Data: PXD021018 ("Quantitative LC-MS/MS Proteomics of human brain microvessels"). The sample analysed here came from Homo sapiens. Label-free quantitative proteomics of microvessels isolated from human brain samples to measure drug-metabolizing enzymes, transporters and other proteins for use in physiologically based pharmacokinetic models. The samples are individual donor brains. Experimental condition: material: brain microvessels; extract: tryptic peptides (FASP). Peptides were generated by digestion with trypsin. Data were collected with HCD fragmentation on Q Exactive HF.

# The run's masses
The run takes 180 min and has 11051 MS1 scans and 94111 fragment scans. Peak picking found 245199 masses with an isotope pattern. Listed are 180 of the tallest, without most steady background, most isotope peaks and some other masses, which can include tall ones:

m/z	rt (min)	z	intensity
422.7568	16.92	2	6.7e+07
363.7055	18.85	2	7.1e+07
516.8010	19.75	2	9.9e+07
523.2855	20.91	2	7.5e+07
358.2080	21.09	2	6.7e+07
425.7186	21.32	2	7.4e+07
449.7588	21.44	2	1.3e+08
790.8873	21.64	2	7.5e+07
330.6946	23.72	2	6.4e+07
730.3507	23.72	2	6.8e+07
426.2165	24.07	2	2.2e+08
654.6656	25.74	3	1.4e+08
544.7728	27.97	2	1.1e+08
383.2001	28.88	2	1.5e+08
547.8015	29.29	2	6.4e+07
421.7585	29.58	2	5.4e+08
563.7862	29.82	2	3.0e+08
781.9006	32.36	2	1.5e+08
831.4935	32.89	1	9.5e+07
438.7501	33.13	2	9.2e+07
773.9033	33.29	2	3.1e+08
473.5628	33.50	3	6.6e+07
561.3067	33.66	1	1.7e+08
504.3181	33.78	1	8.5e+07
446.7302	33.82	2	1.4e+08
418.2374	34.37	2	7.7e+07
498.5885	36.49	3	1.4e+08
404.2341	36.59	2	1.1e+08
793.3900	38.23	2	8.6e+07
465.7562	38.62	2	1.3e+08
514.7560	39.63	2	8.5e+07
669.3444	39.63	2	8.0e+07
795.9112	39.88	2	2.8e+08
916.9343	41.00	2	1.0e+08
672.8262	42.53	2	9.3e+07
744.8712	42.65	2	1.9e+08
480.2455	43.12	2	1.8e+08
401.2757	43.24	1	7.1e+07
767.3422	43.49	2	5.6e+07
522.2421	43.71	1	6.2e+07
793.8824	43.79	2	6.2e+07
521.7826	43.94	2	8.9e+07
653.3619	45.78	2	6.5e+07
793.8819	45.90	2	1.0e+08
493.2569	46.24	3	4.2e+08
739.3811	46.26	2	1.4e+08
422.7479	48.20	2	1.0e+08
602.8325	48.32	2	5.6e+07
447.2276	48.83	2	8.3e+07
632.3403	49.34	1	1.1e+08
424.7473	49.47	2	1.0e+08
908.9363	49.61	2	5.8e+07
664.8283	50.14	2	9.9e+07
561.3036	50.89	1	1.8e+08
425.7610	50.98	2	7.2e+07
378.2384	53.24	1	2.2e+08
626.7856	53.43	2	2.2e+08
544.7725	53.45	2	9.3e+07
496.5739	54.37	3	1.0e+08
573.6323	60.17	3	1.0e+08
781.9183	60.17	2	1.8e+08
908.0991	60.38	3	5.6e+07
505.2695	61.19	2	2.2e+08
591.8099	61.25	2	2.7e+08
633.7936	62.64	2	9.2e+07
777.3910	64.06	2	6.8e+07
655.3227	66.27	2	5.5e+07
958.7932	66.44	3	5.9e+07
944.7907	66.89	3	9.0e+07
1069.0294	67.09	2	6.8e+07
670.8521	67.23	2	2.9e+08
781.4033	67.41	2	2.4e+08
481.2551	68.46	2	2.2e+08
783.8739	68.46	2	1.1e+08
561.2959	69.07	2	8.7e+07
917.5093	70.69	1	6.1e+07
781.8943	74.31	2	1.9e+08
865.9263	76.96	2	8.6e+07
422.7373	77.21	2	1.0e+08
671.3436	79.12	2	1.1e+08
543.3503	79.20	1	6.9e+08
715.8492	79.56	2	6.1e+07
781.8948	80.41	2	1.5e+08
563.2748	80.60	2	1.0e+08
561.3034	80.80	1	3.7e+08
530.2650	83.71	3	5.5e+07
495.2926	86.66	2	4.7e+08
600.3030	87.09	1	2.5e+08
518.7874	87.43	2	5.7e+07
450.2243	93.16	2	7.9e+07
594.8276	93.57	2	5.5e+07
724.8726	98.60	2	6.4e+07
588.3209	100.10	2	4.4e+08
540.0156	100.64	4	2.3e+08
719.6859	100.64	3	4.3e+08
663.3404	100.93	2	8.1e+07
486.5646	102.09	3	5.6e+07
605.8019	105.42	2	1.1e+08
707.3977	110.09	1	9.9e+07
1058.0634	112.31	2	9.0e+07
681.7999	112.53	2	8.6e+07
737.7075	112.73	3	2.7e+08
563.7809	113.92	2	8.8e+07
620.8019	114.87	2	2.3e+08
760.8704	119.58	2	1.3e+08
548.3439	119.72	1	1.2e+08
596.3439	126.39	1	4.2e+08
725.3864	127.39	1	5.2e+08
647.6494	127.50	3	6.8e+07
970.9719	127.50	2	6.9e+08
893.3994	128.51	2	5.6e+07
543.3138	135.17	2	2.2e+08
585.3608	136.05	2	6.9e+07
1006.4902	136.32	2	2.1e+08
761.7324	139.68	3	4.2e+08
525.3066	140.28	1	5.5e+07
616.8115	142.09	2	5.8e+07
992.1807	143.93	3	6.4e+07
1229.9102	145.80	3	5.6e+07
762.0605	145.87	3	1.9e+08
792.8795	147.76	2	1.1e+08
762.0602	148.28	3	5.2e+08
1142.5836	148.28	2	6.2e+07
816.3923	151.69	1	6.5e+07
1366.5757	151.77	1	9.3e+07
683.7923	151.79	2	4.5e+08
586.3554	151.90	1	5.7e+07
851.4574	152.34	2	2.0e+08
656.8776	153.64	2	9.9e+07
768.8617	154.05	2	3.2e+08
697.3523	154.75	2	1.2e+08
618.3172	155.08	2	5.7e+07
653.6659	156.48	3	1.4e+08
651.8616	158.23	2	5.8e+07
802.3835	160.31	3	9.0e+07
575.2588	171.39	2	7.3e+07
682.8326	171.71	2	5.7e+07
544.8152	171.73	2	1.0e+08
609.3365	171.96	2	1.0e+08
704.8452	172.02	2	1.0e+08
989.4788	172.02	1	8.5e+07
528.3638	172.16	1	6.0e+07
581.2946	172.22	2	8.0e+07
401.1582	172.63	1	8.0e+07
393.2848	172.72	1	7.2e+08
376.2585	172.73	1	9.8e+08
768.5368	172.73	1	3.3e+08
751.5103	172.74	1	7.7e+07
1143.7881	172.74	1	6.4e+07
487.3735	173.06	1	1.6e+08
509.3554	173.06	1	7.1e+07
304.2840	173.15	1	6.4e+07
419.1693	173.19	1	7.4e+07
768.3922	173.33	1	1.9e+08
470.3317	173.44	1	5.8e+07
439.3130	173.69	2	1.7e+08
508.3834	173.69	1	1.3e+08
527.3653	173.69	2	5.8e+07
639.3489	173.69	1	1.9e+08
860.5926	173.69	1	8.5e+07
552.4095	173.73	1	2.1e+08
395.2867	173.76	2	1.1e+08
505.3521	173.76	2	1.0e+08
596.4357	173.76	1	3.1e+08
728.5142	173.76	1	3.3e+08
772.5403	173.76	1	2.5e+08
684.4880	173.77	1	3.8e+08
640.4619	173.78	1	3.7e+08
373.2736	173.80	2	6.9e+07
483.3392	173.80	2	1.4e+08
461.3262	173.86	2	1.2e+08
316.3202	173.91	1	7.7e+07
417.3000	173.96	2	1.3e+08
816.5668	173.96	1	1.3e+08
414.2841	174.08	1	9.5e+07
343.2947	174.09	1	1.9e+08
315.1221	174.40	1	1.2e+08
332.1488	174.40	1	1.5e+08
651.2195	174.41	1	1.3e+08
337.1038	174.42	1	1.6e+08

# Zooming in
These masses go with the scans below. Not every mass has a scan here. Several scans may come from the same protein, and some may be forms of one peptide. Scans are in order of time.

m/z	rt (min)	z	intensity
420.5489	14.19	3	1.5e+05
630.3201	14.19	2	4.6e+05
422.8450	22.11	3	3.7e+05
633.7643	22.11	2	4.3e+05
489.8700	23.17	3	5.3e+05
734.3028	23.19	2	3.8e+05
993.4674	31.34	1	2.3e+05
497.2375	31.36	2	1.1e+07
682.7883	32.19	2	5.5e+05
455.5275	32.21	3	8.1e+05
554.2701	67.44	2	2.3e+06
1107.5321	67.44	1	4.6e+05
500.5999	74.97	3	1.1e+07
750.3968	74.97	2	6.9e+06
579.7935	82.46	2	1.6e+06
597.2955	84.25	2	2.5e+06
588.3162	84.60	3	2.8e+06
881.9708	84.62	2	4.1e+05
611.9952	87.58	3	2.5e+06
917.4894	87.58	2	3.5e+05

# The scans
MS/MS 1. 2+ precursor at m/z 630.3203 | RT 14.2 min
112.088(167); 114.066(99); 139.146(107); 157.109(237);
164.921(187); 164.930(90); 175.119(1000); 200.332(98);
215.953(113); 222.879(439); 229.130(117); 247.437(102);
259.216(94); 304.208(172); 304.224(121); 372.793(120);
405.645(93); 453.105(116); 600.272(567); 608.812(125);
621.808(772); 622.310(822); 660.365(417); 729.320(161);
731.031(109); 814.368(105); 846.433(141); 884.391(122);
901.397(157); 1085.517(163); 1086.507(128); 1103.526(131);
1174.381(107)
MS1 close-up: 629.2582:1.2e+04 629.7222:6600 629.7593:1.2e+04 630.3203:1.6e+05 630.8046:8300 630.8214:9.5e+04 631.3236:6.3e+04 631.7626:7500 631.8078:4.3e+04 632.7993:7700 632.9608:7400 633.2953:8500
Fragment matches: 112.088: immonium R-NH3; 157.109: y1-H2O; 175.119: y1; 229.130: y2-NH3; 600.272: b5; 621.808: p-NH3 2+; 622.310: p-NH3 2+ M+1; 660.365: y6; 729.320: b6; 846.433: y8; 901.397: b8; 1085.517: b10; 1086.507: y10-NH3; 1103.526: y10
Peptide call: RQEADEATLAR, probability 0.99

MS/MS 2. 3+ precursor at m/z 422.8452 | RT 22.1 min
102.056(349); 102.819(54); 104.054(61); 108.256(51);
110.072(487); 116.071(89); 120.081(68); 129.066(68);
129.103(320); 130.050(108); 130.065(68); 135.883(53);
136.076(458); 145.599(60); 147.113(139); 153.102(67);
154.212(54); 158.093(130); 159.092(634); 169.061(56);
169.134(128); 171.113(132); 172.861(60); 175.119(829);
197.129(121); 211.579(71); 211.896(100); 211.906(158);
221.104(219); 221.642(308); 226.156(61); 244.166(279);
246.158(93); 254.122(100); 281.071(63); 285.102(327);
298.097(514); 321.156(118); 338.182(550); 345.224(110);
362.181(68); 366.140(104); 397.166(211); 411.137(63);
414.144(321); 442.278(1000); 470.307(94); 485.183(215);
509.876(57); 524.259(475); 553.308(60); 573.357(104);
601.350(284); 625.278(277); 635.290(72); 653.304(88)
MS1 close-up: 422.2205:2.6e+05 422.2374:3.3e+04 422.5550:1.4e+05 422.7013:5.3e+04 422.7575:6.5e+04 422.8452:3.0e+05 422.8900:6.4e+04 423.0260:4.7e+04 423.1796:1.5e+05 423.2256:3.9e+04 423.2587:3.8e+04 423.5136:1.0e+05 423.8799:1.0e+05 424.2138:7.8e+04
Fragment matches: 102.056: immonium E; 104.054: immonium M; 110.072: immonium H; 136.076: immonium Y; 158.093: y1-NH3; 159.092: immonium W; 175.119: y1; 221.104: b2-CH4SO; 254.122: y3-NH3 2+; 285.102: b2; 321.156: y2-NH3; 338.182: y2; 414.144: b3; 485.183: b4; 524.259: y3; 635.290: y4-H2O; 653.304: y4
Peptide call: M[Oxidation]HEAEEWYR, probability 0.98

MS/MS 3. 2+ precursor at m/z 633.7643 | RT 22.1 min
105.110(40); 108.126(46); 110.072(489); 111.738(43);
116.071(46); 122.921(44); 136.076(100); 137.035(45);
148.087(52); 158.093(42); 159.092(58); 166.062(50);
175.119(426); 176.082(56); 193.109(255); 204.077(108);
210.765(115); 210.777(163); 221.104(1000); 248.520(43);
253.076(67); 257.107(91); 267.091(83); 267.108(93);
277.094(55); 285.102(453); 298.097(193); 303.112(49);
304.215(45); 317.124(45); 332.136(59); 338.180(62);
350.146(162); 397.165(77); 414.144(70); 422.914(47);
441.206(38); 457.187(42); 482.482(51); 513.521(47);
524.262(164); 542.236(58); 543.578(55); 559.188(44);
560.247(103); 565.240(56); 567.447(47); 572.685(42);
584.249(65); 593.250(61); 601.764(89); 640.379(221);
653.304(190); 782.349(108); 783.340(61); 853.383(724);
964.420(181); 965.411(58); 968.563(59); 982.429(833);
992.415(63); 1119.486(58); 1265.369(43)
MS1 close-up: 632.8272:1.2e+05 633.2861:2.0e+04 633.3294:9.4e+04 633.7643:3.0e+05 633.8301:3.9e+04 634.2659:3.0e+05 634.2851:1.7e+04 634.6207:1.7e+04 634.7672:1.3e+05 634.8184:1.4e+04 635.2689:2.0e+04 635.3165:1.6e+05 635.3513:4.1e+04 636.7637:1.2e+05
Same neutral mass as scan 2, at another charge and at about the same time. The peaks in common include scan 2's b2, b3, y1, y2, y3 and y4.
Fragment matches: 110.072: immonium H; 136.076: immonium Y; 158.093: y1-NH3; 159.092: immonium W; 175.119: y1; 221.104: b2-CH4SO; 257.107: a2; 267.091: b2-H2O; 267.108: int. HE; 285.102: b2; 338.180: y2; 350.146: b3-CH4SO; 414.144: b3; 524.262: y3; 560.247: y8 2+; 601.764: p-CH4SO 2+; 653.304: y4; 782.349: y5; 853.383: y6; 964.420: y7-H2O; 982.429: y7; 1119.486: y8
Peptide call: M[Oxidation]HEAEEWYR, probability 0.99

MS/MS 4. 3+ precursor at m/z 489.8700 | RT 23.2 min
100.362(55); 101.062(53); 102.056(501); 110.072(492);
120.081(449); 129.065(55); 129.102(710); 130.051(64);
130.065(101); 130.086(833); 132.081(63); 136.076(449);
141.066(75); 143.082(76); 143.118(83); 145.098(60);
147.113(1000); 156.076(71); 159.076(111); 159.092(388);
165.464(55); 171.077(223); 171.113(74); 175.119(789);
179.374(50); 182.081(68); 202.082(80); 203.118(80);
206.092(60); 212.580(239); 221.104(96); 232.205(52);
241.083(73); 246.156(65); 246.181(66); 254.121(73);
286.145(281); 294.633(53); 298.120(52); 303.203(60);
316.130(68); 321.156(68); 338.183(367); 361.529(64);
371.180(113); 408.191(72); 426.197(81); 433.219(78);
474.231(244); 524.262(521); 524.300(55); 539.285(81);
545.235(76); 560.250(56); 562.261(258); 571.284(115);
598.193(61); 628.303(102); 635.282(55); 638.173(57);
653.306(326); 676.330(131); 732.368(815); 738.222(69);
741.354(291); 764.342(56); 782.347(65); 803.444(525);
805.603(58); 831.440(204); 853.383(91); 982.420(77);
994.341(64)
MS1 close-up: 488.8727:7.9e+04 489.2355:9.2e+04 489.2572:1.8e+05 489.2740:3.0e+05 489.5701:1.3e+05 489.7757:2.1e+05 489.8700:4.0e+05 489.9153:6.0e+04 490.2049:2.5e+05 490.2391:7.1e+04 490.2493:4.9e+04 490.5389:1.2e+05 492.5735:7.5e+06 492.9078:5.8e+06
Against scan 3, the neutral mass is about 201.07 Da heavier. Recurring here: scan 3's y1, y2, y3, y4, y5, y6, y7 and y8 2+.
Fragment matches: 102.056: immonium E; 110.072: immonium H; 136.076: immonium Y; 159.092: immonium W; 175.119: y1; 202.082: b2; 254.121: y3-NH3 2+; 321.156: y2-NH3; 338.183: y2; 524.262: y3; 560.250: y8 2+; 598.193: b5-NH3; 653.306: y4; 764.342: y5-H2O; 782.347: y5; 853.383: y6; 982.420: y7
Peptide call: SNM[Oxidation]HEAEEWYR, probability 0.99

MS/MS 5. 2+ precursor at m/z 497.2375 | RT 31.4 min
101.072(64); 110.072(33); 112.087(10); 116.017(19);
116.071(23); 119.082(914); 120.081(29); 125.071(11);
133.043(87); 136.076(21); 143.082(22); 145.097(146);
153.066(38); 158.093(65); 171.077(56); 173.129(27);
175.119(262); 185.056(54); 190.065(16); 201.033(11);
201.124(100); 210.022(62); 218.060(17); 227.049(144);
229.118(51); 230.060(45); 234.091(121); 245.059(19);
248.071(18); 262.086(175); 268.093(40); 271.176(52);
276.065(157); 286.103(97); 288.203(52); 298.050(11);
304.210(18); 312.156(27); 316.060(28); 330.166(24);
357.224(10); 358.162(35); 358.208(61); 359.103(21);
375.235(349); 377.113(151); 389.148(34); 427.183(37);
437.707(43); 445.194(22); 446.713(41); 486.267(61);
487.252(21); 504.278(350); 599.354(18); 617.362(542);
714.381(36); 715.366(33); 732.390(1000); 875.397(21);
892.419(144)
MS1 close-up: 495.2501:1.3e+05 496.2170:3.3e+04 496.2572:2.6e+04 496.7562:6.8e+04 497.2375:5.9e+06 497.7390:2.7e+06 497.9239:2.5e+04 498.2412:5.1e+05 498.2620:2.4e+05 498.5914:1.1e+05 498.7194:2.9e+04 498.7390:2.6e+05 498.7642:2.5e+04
Fragment matches: 112.087: immonium R-NH3; 133.043: immonium C(cam); 158.093: y1-NH3; 173.129: int. SL-CO; 175.119: y1; 201.124: int. SL; 229.118: int. DL; 234.091: a2; 248.071: int. C[Carbamidomethyl]D-CO; 262.086: b2; 271.176: y2-NH3; 276.065: int. C[Carbamidomethyl]D; 288.203: y2; 312.156: int. LES-H2O; 330.166: int. LES; 357.224: y3-H2O; 358.162: int. DLE; 358.208: y3-NH3; 359.103: b3-H2O; 375.235: y3; 377.113: b3; 389.148: int. C[Carbamidomethyl]DL; 437.707: y7-H2O 2+; 445.194: int. DLES; 446.713: y7 2+; 486.267: y4-H2O; 487.252: y4-NH3; 504.278: y4; 599.354: y5-H2O; 617.362: y5; 714.381: y6-H2O; 715.366: y6-NH3; 732.390: y6; 875.397: y7-NH3; 892.419: y7
Peptide call: TC[Carbamidomethyl]DLESLR, probability 0.99

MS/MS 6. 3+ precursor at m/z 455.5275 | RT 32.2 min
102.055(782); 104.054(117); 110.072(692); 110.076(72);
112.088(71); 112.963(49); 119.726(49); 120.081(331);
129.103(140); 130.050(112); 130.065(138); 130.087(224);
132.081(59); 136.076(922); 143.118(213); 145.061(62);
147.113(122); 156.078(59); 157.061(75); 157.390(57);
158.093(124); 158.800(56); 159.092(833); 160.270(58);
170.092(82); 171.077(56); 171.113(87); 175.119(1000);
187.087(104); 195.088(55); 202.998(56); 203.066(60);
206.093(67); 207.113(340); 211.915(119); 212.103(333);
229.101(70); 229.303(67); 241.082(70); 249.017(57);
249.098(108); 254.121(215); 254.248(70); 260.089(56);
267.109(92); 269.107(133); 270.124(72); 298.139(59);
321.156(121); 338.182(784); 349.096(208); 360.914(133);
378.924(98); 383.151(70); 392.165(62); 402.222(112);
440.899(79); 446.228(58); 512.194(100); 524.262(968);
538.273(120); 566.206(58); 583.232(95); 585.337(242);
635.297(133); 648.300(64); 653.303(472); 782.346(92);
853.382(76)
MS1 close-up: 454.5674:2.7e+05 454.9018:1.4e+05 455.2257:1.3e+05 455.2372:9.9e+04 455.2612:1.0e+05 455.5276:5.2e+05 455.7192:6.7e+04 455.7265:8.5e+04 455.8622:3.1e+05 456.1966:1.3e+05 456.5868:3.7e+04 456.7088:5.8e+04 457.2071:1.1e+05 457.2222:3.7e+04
Relative to scan 3, this peptide measures about 98.05 Da heavier. Shared peaks include scan 3's y1, y2, y3, y4, y5 and y6. Moved by the same mass: scan 3's b2 to 383.151 (b3 here), b3 to 512.194 (b4 here).
Fragment matches: 102.055: immonium E; 104.054: immonium M; 110.072: immonium H; 112.088: immonium R-NH3; 136.076: immonium Y; 158.093: y1-NH3; 159.092: immonium W; 175.119: y1; 249.098: int. HE-H2O; 254.121: y3-NH3 2+; 267.109: int. HE; 269.107: int. MH; 321.156: y2-NH3; 338.182: y2; 383.151: b3; 512.194: b4; 524.262: y3; 566.206: b5-NH3; 583.232: b5; 635.297: y4-H2O; 653.303: y4; 782.346: y5; 853.382: y6
Peptide call: NMHEAEEWYR, probability 0.99

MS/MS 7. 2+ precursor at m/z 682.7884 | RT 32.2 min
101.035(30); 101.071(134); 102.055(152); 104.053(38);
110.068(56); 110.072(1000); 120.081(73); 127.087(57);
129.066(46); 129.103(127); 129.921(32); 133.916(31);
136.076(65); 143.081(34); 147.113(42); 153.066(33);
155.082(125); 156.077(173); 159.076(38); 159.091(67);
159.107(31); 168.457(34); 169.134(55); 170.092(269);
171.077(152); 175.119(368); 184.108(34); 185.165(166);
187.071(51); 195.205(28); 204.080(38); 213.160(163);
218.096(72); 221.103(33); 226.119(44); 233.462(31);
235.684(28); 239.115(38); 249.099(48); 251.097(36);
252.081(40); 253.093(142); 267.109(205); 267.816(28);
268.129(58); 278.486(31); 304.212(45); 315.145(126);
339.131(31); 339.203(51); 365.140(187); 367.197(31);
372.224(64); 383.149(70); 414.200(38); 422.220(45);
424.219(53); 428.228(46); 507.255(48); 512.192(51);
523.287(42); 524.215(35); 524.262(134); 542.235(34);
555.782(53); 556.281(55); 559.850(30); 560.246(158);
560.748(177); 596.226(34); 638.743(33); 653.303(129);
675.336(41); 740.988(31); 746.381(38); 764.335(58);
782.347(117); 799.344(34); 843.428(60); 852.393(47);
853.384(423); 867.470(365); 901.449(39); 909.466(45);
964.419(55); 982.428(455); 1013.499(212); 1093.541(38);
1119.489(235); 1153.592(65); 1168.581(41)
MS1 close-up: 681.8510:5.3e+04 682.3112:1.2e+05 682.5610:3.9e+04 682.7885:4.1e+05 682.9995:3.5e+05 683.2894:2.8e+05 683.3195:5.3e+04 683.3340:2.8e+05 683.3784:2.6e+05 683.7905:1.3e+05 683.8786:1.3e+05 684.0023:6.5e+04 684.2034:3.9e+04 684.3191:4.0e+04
The same neutral mass as scan 6, at another charge and at about the same time. The peaks in common include that scan's b3, b4, y1, y3, y4, y5 and y6.
Fragment matches: 102.055: immonium E; 104.053: immonium M; 110.072: immonium H; 136.076: immonium Y; 159.091: immonium W; 175.119: y1; 218.096: a2; 239.115: int. HE-CO; 249.099: int. HE-H2O; 267.109: int. HE; 365.140: b3-H2O; 383.149: b3; 512.192: b4; 524.262: y3; 560.246: y8 2+; 560.748: y8 2+ M+1; 653.303: y4; 764.335: y5-H2O; 782.347: y5; 853.384: y6; 964.419: y7-H2O; 982.428: y7; 1119.489: y8
Peptide call: NMHEAEEWYR, probability 0.99

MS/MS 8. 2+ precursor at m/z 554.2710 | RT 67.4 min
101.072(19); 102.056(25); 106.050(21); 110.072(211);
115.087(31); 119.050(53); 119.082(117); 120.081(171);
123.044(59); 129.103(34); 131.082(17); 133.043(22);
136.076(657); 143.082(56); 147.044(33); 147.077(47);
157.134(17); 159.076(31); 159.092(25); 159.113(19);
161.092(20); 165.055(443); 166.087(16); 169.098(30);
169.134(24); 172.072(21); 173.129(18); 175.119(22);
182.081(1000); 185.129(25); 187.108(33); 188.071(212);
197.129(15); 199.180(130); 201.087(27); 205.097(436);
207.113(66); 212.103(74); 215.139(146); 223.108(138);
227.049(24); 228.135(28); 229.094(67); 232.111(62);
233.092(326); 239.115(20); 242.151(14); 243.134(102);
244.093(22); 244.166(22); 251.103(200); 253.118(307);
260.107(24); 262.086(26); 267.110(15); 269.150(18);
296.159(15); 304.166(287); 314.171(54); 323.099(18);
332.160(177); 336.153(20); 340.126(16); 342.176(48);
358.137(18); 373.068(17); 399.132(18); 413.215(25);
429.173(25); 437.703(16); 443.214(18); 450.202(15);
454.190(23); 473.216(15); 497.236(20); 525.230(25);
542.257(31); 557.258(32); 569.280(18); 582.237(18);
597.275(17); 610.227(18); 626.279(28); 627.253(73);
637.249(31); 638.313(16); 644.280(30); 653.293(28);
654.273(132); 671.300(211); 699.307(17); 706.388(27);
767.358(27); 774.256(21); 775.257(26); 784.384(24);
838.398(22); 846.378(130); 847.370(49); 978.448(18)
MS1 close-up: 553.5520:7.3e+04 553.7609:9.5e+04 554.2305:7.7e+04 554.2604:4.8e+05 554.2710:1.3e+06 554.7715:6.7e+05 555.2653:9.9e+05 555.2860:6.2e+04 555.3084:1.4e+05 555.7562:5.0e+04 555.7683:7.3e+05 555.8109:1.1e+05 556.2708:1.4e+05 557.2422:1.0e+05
Fragment matches: 102.056: immonium E; 136.076: immonium Y; 182.081: y1; 215.139: a2; 243.134: b2; 253.118: y2; 296.159: b3-H2O; 314.171: b3; 340.126: int. ENN-H2O; 342.176: int. NNL; 358.137: int. ENN; 413.215: int. NNLA; 429.173: int. AENN; 443.214: b4; 557.258: b5; 653.293: b6-H2O; 654.273: b6-NH3; 671.300: b6; 767.358: b7-NH3; 784.384: b7; 838.398: b8-NH3
Peptide call: LEAENNLAAY, probability 0.99

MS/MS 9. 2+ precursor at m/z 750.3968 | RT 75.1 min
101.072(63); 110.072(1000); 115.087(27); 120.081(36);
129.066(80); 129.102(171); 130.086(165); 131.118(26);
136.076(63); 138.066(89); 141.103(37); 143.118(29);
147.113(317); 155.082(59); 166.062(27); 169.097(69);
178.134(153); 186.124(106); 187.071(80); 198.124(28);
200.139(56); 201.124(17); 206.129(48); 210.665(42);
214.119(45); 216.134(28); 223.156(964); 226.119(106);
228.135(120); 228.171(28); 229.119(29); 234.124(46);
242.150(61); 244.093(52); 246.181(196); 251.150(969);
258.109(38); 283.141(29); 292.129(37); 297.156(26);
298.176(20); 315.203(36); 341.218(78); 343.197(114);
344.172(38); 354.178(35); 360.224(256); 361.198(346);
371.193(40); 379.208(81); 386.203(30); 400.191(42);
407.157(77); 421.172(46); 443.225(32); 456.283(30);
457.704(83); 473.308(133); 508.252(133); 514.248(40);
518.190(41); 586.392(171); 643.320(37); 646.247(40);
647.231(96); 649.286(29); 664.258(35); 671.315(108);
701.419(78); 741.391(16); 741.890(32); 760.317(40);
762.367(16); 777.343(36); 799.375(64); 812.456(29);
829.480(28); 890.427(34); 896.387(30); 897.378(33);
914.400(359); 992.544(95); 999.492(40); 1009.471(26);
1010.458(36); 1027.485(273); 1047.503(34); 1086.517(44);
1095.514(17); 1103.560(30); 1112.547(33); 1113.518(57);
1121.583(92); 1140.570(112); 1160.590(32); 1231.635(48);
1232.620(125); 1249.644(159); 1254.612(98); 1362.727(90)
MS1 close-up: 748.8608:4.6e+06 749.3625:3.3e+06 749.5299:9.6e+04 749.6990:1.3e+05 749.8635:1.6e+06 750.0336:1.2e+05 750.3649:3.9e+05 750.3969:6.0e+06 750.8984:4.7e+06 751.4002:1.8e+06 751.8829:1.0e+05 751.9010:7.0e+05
Fragment matches: 101.072: immonium Q; 110.072: immonium H; 129.102: y1-H2O; 130.086: y1-NH3; 136.076: immonium Y; 147.113: y1; 186.124: int. NV-CO; 200.139: int. LN-CO; 201.124: int. DL-CO; 214.119: int. NV; 223.156: a2; 228.135: int. LN; 228.171: y2-H2O; 229.119: int. DL; 242.150: int. LQ; 244.093: int. QD; 246.181: y2; 251.150: b2; 258.109: int. QE; 292.129: int. YQ; 341.218: int. LLN; 343.197: y3-NH3; 360.224: y3; 361.198: b3-H2O; 371.193: int. LQE; 379.208: b3; 400.191: b6 2+; 407.157: int. YQD; 421.172: int. QEY; 456.283: y4-NH3; 457.704: b7 2+; 473.308: y4; 508.252: b4; 514.248: b8 2+; 586.392: y5; 643.320: a5; 671.315: b5; 701.419: y6; 741.391: p-H2O 2+; 741.890: p-NH3 2+; 799.375: b6; 812.456: y7-NH3; 829.480: y7; 896.387: b7-H2O; 897.378: b7-NH3; 914.400: b7; 992.544: y8; 999.492: a8; 1009.471: b8-H2O; 1010.458: b8-NH3; 1027.485: b8; 1121.583: y9; 1140.570: b9; 1231.635: y10-H2O; 1232.620: y10-NH3; 1249.644: y10; 1254.612: b10; 1362.727: y11
Peptide call: HLQEYQDLLNVK, probability 0.99

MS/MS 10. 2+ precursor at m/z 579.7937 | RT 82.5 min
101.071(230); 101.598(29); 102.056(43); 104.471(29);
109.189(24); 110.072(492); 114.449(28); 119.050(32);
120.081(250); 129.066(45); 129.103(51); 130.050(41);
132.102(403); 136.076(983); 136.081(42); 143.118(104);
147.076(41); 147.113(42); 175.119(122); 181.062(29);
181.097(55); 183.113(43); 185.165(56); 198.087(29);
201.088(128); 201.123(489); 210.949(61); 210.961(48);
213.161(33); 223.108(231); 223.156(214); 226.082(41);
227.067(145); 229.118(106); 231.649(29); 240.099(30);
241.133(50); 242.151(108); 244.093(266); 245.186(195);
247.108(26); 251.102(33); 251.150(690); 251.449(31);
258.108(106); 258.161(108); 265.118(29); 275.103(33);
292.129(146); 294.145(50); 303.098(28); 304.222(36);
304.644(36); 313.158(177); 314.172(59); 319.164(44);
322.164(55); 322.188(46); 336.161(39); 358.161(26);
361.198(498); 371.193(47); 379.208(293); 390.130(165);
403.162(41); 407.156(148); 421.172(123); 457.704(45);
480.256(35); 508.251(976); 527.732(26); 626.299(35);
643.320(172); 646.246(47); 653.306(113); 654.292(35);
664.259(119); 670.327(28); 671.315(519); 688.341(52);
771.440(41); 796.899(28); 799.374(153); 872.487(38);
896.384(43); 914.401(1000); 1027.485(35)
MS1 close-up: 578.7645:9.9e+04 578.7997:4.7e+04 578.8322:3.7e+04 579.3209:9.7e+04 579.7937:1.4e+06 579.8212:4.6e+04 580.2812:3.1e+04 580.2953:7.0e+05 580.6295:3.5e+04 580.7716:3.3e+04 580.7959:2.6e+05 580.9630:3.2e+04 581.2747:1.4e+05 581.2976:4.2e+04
Relative to scan 9, the neutral mass is about 341.21 Da lighter. Recurring here: that scan's b2, b3, b4, b5, b6, b7, b7 2+ and b8. Shifted by that mass: scan 9's y4 to 132.102 (y1 here), y5 to 245.186 (y2 here).
Fragment matches: 101.071: immonium Q; 102.056: immonium E; 110.072: immonium H; 132.102: y1; 136.076: immonium Y; 201.123: int. DL-CO; 223.156: a2; 229.118: int. DL; 240.099: int. QE-H2O; 242.151: int. LQ; 244.093: int. QD; 245.186: y2; 251.150: b2; 258.108: int. QE; 292.129: int. YQ; 336.161: b5 2+; 361.198: b3-H2O; 371.193: int. LQE; 379.208: b3; 403.162: int. QEY-H2O; 407.156: int. YQD; 421.172: int. QEY; 457.704: b7 2+; 480.256: a4; 508.251: b4; 643.320: a5; 653.306: b5-H2O; 654.292: b5-NH3; 671.315: b5; 799.374: b6; 896.384: b7-H2O; 914.401: b7; 1027.485: b8
Peptide call: HLQEYQDLL, probability 0.99

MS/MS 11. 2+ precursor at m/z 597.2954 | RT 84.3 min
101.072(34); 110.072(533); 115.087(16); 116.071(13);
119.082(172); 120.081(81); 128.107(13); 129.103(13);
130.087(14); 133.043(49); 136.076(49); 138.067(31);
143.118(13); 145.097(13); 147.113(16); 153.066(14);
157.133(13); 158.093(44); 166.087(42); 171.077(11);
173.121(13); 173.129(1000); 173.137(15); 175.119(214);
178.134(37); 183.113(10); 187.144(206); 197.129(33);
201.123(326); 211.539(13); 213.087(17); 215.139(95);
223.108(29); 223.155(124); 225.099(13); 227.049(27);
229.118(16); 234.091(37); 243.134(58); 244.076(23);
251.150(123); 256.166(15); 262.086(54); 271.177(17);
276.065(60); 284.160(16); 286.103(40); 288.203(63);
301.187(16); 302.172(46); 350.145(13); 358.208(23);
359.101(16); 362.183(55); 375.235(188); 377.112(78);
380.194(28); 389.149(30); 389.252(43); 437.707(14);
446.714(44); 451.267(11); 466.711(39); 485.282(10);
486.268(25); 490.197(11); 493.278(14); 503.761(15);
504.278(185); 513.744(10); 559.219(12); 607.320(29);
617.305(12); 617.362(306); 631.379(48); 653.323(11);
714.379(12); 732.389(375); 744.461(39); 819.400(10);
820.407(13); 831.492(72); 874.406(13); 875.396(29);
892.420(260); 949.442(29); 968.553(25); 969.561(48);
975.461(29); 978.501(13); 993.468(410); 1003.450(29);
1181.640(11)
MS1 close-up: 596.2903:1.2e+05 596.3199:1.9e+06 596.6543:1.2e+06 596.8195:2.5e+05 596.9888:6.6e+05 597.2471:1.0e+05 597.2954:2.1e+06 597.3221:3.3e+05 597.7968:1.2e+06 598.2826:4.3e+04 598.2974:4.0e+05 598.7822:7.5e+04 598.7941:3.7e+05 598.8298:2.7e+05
Against scan 5, the neutral mass is about 200.12 Da heavier. The peaks in common include that scan's y1, y2, y3, y4, y5, y6, y7 and y7 2+.
Fragment matches: 133.043: immonium C(cam); 158.093: y1-NH3; 173.129: a2; 175.119: y1; 183.113: b2-H2O; 187.144: int. LT-CO; 197.129: int. LT-H2O; 201.123: b2; 215.139: int. LT; 229.118: int. DL; 234.091: int. TC[Carbamidomethyl]-CO; 243.134: int. LE; 244.076: int. TC[Carbamidomethyl]-H2O; 262.086: int. TC[Carbamidomethyl]; 271.177: y2-NH3; 276.065: int. C[Carbamidomethyl]D; 284.160: b3-H2O; 288.203: y2; 302.172: b3; 358.208: y3-NH3; 359.101: int. TC[Carbamidomethyl]D-H2O; 375.235: y3; 377.112: int. TC[Carbamidomethyl]D; 389.149: int. C[Carbamidomethyl]DL; 437.707: y7-H2O 2+; 446.714: y7 2+; 486.268: y4-H2O; 490.197: int. LTC[Carbamidomethyl]D; 504.278: y4; 559.219: b5-H2O; 617.362: y5; 714.379: y6-H2O; 732.389: y6; 874.406: y7-H2O; 875.396: y7-NH3; 892.420: y7; 975.461: y8-H2O; 993.468: y8
Peptide call: SLTC[Carbamidomethyl]DLESLR, probability 0.99

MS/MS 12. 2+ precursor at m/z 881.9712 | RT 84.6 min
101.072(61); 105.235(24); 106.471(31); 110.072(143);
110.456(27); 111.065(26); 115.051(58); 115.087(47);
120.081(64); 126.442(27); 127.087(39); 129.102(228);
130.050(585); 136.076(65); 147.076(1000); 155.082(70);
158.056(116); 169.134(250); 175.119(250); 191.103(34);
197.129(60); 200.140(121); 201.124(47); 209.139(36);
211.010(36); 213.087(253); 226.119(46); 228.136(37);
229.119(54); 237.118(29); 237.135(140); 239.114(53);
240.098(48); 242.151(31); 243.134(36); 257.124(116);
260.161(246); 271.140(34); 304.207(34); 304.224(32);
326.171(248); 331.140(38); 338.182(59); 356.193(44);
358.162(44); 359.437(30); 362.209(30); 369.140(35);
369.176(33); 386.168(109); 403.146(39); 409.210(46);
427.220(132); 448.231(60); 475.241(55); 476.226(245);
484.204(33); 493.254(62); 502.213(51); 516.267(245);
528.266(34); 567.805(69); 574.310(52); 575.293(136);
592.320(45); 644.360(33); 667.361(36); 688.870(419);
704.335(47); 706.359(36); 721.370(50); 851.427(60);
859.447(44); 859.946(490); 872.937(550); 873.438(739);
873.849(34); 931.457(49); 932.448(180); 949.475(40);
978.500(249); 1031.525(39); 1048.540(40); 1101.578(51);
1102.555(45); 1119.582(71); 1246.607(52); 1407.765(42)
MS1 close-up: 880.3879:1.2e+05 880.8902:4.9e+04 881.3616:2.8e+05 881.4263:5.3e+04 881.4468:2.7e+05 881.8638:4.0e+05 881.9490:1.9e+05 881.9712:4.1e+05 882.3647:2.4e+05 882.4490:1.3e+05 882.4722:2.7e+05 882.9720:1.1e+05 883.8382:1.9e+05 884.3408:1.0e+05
Fragment matches: 101.072: a1; 110.072: immonium H; 191.103: y2; 239.114: b2-H2O; 240.098: b2-NH3; 257.124: b2; 326.171: int. PDL; 338.182: b3-H2O; 356.193: b3; 358.162: int. ELD; 427.220: int. PDLT; 475.241: b8 2+; 476.226: b4-NH3; 493.254: b4; 516.267: y5; 574.310: b5-H2O; 575.293: b5-NH3; 592.320: b5; 644.360: y6; 704.335: b6-NH3; 721.370: b6; 931.457: b8-H2O; 932.448: b8-NH3; 949.475: b8; 1031.525: b9-NH3; 1048.540: b9; 1101.578: b10-H2O; 1102.555: b10-NH3; 1119.582: b10
Peptide call: QQVHVELDVAKPDLTA, probability 0.99

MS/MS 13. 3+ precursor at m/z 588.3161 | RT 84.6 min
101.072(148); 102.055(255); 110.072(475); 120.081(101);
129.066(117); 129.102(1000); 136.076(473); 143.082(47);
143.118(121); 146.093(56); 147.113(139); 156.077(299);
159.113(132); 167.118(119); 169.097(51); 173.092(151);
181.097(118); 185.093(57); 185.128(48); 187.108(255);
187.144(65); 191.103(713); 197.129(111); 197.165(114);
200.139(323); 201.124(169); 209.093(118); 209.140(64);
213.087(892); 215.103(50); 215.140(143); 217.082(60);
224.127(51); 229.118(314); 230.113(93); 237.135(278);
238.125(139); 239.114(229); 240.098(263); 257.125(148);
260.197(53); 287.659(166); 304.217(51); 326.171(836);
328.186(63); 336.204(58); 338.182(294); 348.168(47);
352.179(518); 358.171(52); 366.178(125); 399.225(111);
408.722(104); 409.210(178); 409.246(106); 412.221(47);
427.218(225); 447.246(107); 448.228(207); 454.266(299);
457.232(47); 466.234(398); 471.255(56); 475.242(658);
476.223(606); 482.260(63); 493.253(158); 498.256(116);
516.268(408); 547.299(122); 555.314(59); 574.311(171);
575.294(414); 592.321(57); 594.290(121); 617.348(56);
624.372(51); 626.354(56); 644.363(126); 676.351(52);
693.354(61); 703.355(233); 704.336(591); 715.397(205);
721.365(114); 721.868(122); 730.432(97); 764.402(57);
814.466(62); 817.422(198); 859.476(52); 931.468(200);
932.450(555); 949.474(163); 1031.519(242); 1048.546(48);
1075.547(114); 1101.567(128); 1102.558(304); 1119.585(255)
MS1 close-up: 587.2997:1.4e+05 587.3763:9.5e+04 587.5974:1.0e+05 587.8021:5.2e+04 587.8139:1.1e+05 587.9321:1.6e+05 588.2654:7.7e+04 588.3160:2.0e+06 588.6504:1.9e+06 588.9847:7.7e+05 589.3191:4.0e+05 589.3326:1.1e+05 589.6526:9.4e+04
The same neutral mass as scan 12, in a different charge state and at about the same time. Recurring here: scan 12's b6, b8, b8 2+, b9, b10, y2, y5 and y6.
Fragment matches: 101.072: a1; 102.055: immonium E; 110.072: immonium H; 173.092: y2-H2O; 185.093: int. PD-CO; 187.108: int. DV-CO; 187.144: int. LT-CO; 191.103: y2; 197.129: int. LT-H2O; 200.139: int. AK; 201.124: int. VE-CO; 209.140: int. VH-CO; 213.087: int. PD; 215.103: int. DV; 215.140: int. LT; 229.118: int. VE; 237.135: int. VH; 238.125: b4-H2O 2+; 239.114: b2-H2O; 240.098: b2-NH3; 257.125: b2; 287.659: b5-H2O 2+; 326.171: int. PDL; 328.186: int. LDV; 336.204: int. VHV; 338.182: b3-H2O; 348.168: int. HVE-H2O; 352.179: b6-H2O 2+; 366.178: int. HVE; 399.225: y8-NH3 2+; 408.722: b7-H2O 2+; 409.210: b7-NH3 2+; 412.221: int. AKPD; 427.218: int. PDLT; 454.266: int. KPDL; 457.232: int. VELD; 466.234: b8-H2O 2+; 475.242: b8 2+; 476.223: b4-NH3; 493.253: b4; 498.256: y5-H2O; 516.268: y5; 574.311: b5-H2O; 575.294: b5-NH3; 592.321: b5; 626.354: y6-H2O; 644.363: y6; 703.355: b6-H2O; 704.336: b6-NH3; 715.397: y7; 721.365: b6; 721.868: b13-NH3 2+; 814.466: y8; 817.422: b7-NH3; 931.468: b8-H2O; 932.450: b8-NH3; 949.474: b8; 1031.519: b9-NH3; 1048.546: b9; 1101.567: b10-H2O; 1102.558: b10-NH3; 1119.585: b10
Peptide call: QQVHVELDVAKPDLTA, probability 0.99

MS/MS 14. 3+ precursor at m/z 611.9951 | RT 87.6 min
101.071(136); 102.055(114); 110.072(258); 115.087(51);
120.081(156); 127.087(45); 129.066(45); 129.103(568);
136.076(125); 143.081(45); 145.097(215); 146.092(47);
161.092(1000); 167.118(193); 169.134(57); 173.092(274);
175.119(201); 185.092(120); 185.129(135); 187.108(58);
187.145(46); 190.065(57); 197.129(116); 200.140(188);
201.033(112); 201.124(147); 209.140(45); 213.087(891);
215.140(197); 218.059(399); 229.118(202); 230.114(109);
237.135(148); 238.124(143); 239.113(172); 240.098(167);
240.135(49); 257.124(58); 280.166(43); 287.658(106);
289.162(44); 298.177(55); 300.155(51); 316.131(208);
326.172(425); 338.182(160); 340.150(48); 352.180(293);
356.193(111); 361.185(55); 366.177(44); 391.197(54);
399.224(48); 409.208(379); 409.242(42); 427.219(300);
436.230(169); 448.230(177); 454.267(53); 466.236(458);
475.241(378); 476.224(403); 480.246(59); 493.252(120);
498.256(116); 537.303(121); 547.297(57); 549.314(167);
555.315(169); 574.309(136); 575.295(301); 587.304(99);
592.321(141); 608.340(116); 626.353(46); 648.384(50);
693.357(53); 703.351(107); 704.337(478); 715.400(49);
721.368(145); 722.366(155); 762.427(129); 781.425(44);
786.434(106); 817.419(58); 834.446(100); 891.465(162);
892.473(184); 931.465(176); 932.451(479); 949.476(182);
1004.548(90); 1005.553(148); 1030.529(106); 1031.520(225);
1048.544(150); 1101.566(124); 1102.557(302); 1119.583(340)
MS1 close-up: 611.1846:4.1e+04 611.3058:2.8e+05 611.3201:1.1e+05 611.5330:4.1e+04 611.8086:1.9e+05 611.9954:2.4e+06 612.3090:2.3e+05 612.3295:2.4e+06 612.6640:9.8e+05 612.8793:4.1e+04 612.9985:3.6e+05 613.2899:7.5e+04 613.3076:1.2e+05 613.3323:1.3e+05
Relative to scan 12, this peptide measures about 71.04 Da heavier. Recurring here: scan 12's b3, b4, b5, b6, b8, b8 2+, b9 and b10. Moved by the same mass: that scan's y5 to 587.304 (y6 here), y6 to 715.400 (y7 here).
Fragment matches: 101.071: a1; 102.055: immonium E; 110.072: immonium H; 143.081: y2-H2O; 145.097: int. TA-CO; 161.092: y2; 173.092: int. TA; 185.092: int. PD-CO; 187.145: int. LT-CO; 197.129: int. LT-H2O; 200.140: int. AK; 201.124: int. VE-CO; 209.140: int. VH-CO; 213.087: int. PD; 215.140: int. LT; 229.118: int. VE; 237.135: int. VH; 238.124: b4-H2O 2+; 239.113: b2-H2O; 240.098: b2-NH3; 257.124: b2; 287.658: b5-H2O 2+; 326.172: int. PDL; 338.182: b3-H2O; 352.180: b6-H2O 2+; 356.193: b3; 361.185: b6 2+; 366.177: int. HVE; 399.224: int. LDVA; 427.219: int. PDLT; 454.267: int. KPDL; 466.236: b8-H2O 2+; 475.241: b8 2+; 476.224: b4-NH3; 493.252: b4; 498.256: int. PDLTA; 574.309: b5-H2O; 575.295: b5-NH3; 587.304: y6; 592.321: b5; 703.351: b6-H2O; 704.337: b6-NH3; 715.400: y7; 721.368: b6; 786.434: y8; 817.419: b7-NH3; 834.446: b7; 931.465: b8-H2O; 932.451: b8-NH3; 949.476: b8; 1030.529: b9-H2O; 1031.520: b9-NH3; 1048.544: b9; 1101.566: b10-H2O; 1102.557: b10-NH3; 1119.583: b10
Peptide call: QQVHVELDVAKPDLTAA, probability 0.99

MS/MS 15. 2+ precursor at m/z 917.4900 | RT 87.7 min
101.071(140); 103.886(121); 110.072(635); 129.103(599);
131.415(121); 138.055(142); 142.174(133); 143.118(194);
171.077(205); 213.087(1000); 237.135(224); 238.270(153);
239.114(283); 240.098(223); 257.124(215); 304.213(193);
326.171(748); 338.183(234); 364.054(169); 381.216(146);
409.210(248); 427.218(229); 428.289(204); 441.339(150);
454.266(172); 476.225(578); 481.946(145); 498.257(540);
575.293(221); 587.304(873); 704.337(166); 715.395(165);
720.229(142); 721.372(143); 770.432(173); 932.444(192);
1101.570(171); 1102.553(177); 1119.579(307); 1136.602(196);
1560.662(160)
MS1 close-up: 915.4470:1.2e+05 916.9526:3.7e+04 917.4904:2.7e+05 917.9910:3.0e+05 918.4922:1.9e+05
The same neutral mass as scan 14, in a different charge state and at about the same time. The peaks in common include scan 14's b2, b10, y6 and y7.
Fragment matches: 101.071: a1; 110.072: immonium H; 213.087: int. PD; 237.135: int. VH; 239.114: b2-H2O; 240.098: b2-NH3; 257.124: b2; 326.171: int. PDL; 338.183: b3-H2O; 427.218: int. PDLT; 454.266: int. KPDL; 476.225: b4-NH3; 498.257: int. PDLTA; 575.293: b5-NH3; 587.304: y6; 704.337: b6-NH3; 715.395: y7; 932.444: b8-NH3; 1101.570: b10-H2O; 1102.553: b10-NH3; 1119.579: b10
Peptide call: QQVHVELDVAKPDLTAA, probability 0.90

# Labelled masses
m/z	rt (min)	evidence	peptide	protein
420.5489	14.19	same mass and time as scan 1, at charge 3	RQEADEATLAR	GFAP
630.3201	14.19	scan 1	RQEADEATLAR	GFAP
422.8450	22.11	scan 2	M[Oxidation]HEAEEWYR	GFAP
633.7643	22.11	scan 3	M[Oxidation]HEAEEWYR	GFAP
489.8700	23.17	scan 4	SNM[Oxidation]HEAEEWYR	GFAP
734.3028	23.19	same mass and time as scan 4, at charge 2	SNM[Oxidation]HEAEEWYR	GFAP
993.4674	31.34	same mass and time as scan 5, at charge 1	TC[Carbamidomethyl]DLESLR	GFAP
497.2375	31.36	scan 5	TC[Carbamidomethyl]DLESLR	GFAP
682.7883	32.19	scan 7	NMHEAEEWYR	GFAP
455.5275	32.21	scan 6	NMHEAEEWYR	GFAP
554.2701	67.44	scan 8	LEAENNLAAY	GFAP
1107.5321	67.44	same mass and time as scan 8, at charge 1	LEAENNLAAY	GFAP
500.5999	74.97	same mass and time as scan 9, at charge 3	HLQEYQDLLNVK	GFAP
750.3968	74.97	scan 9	HLQEYQDLLNVK	GFAP
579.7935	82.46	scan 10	HLQEYQDLL	GFAP
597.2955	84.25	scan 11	SLTC[Carbamidomethyl]DLESLR	GFAP
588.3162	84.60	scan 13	QQVHVELDVAKPDLTA	GFAP
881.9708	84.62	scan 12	QQVHVELDVAKPDLTA	GFAP
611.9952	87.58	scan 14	QQVHVELDVAKPDLTAA	GFAP
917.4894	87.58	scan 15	QQVHVELDVAKPDLTAA	GFAP

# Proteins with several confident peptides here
- Scans 1, 2, 3, 4, 5, 6, 7, 8, 9, 10, 11, 12, 13, 14 and 15: 11 peptides of Glial fibrillary acidic protein (GFAP, P14136). These scans cover residues 163-183, 218-234, 248-258, 291-300 and 345-356 of its 432 residues.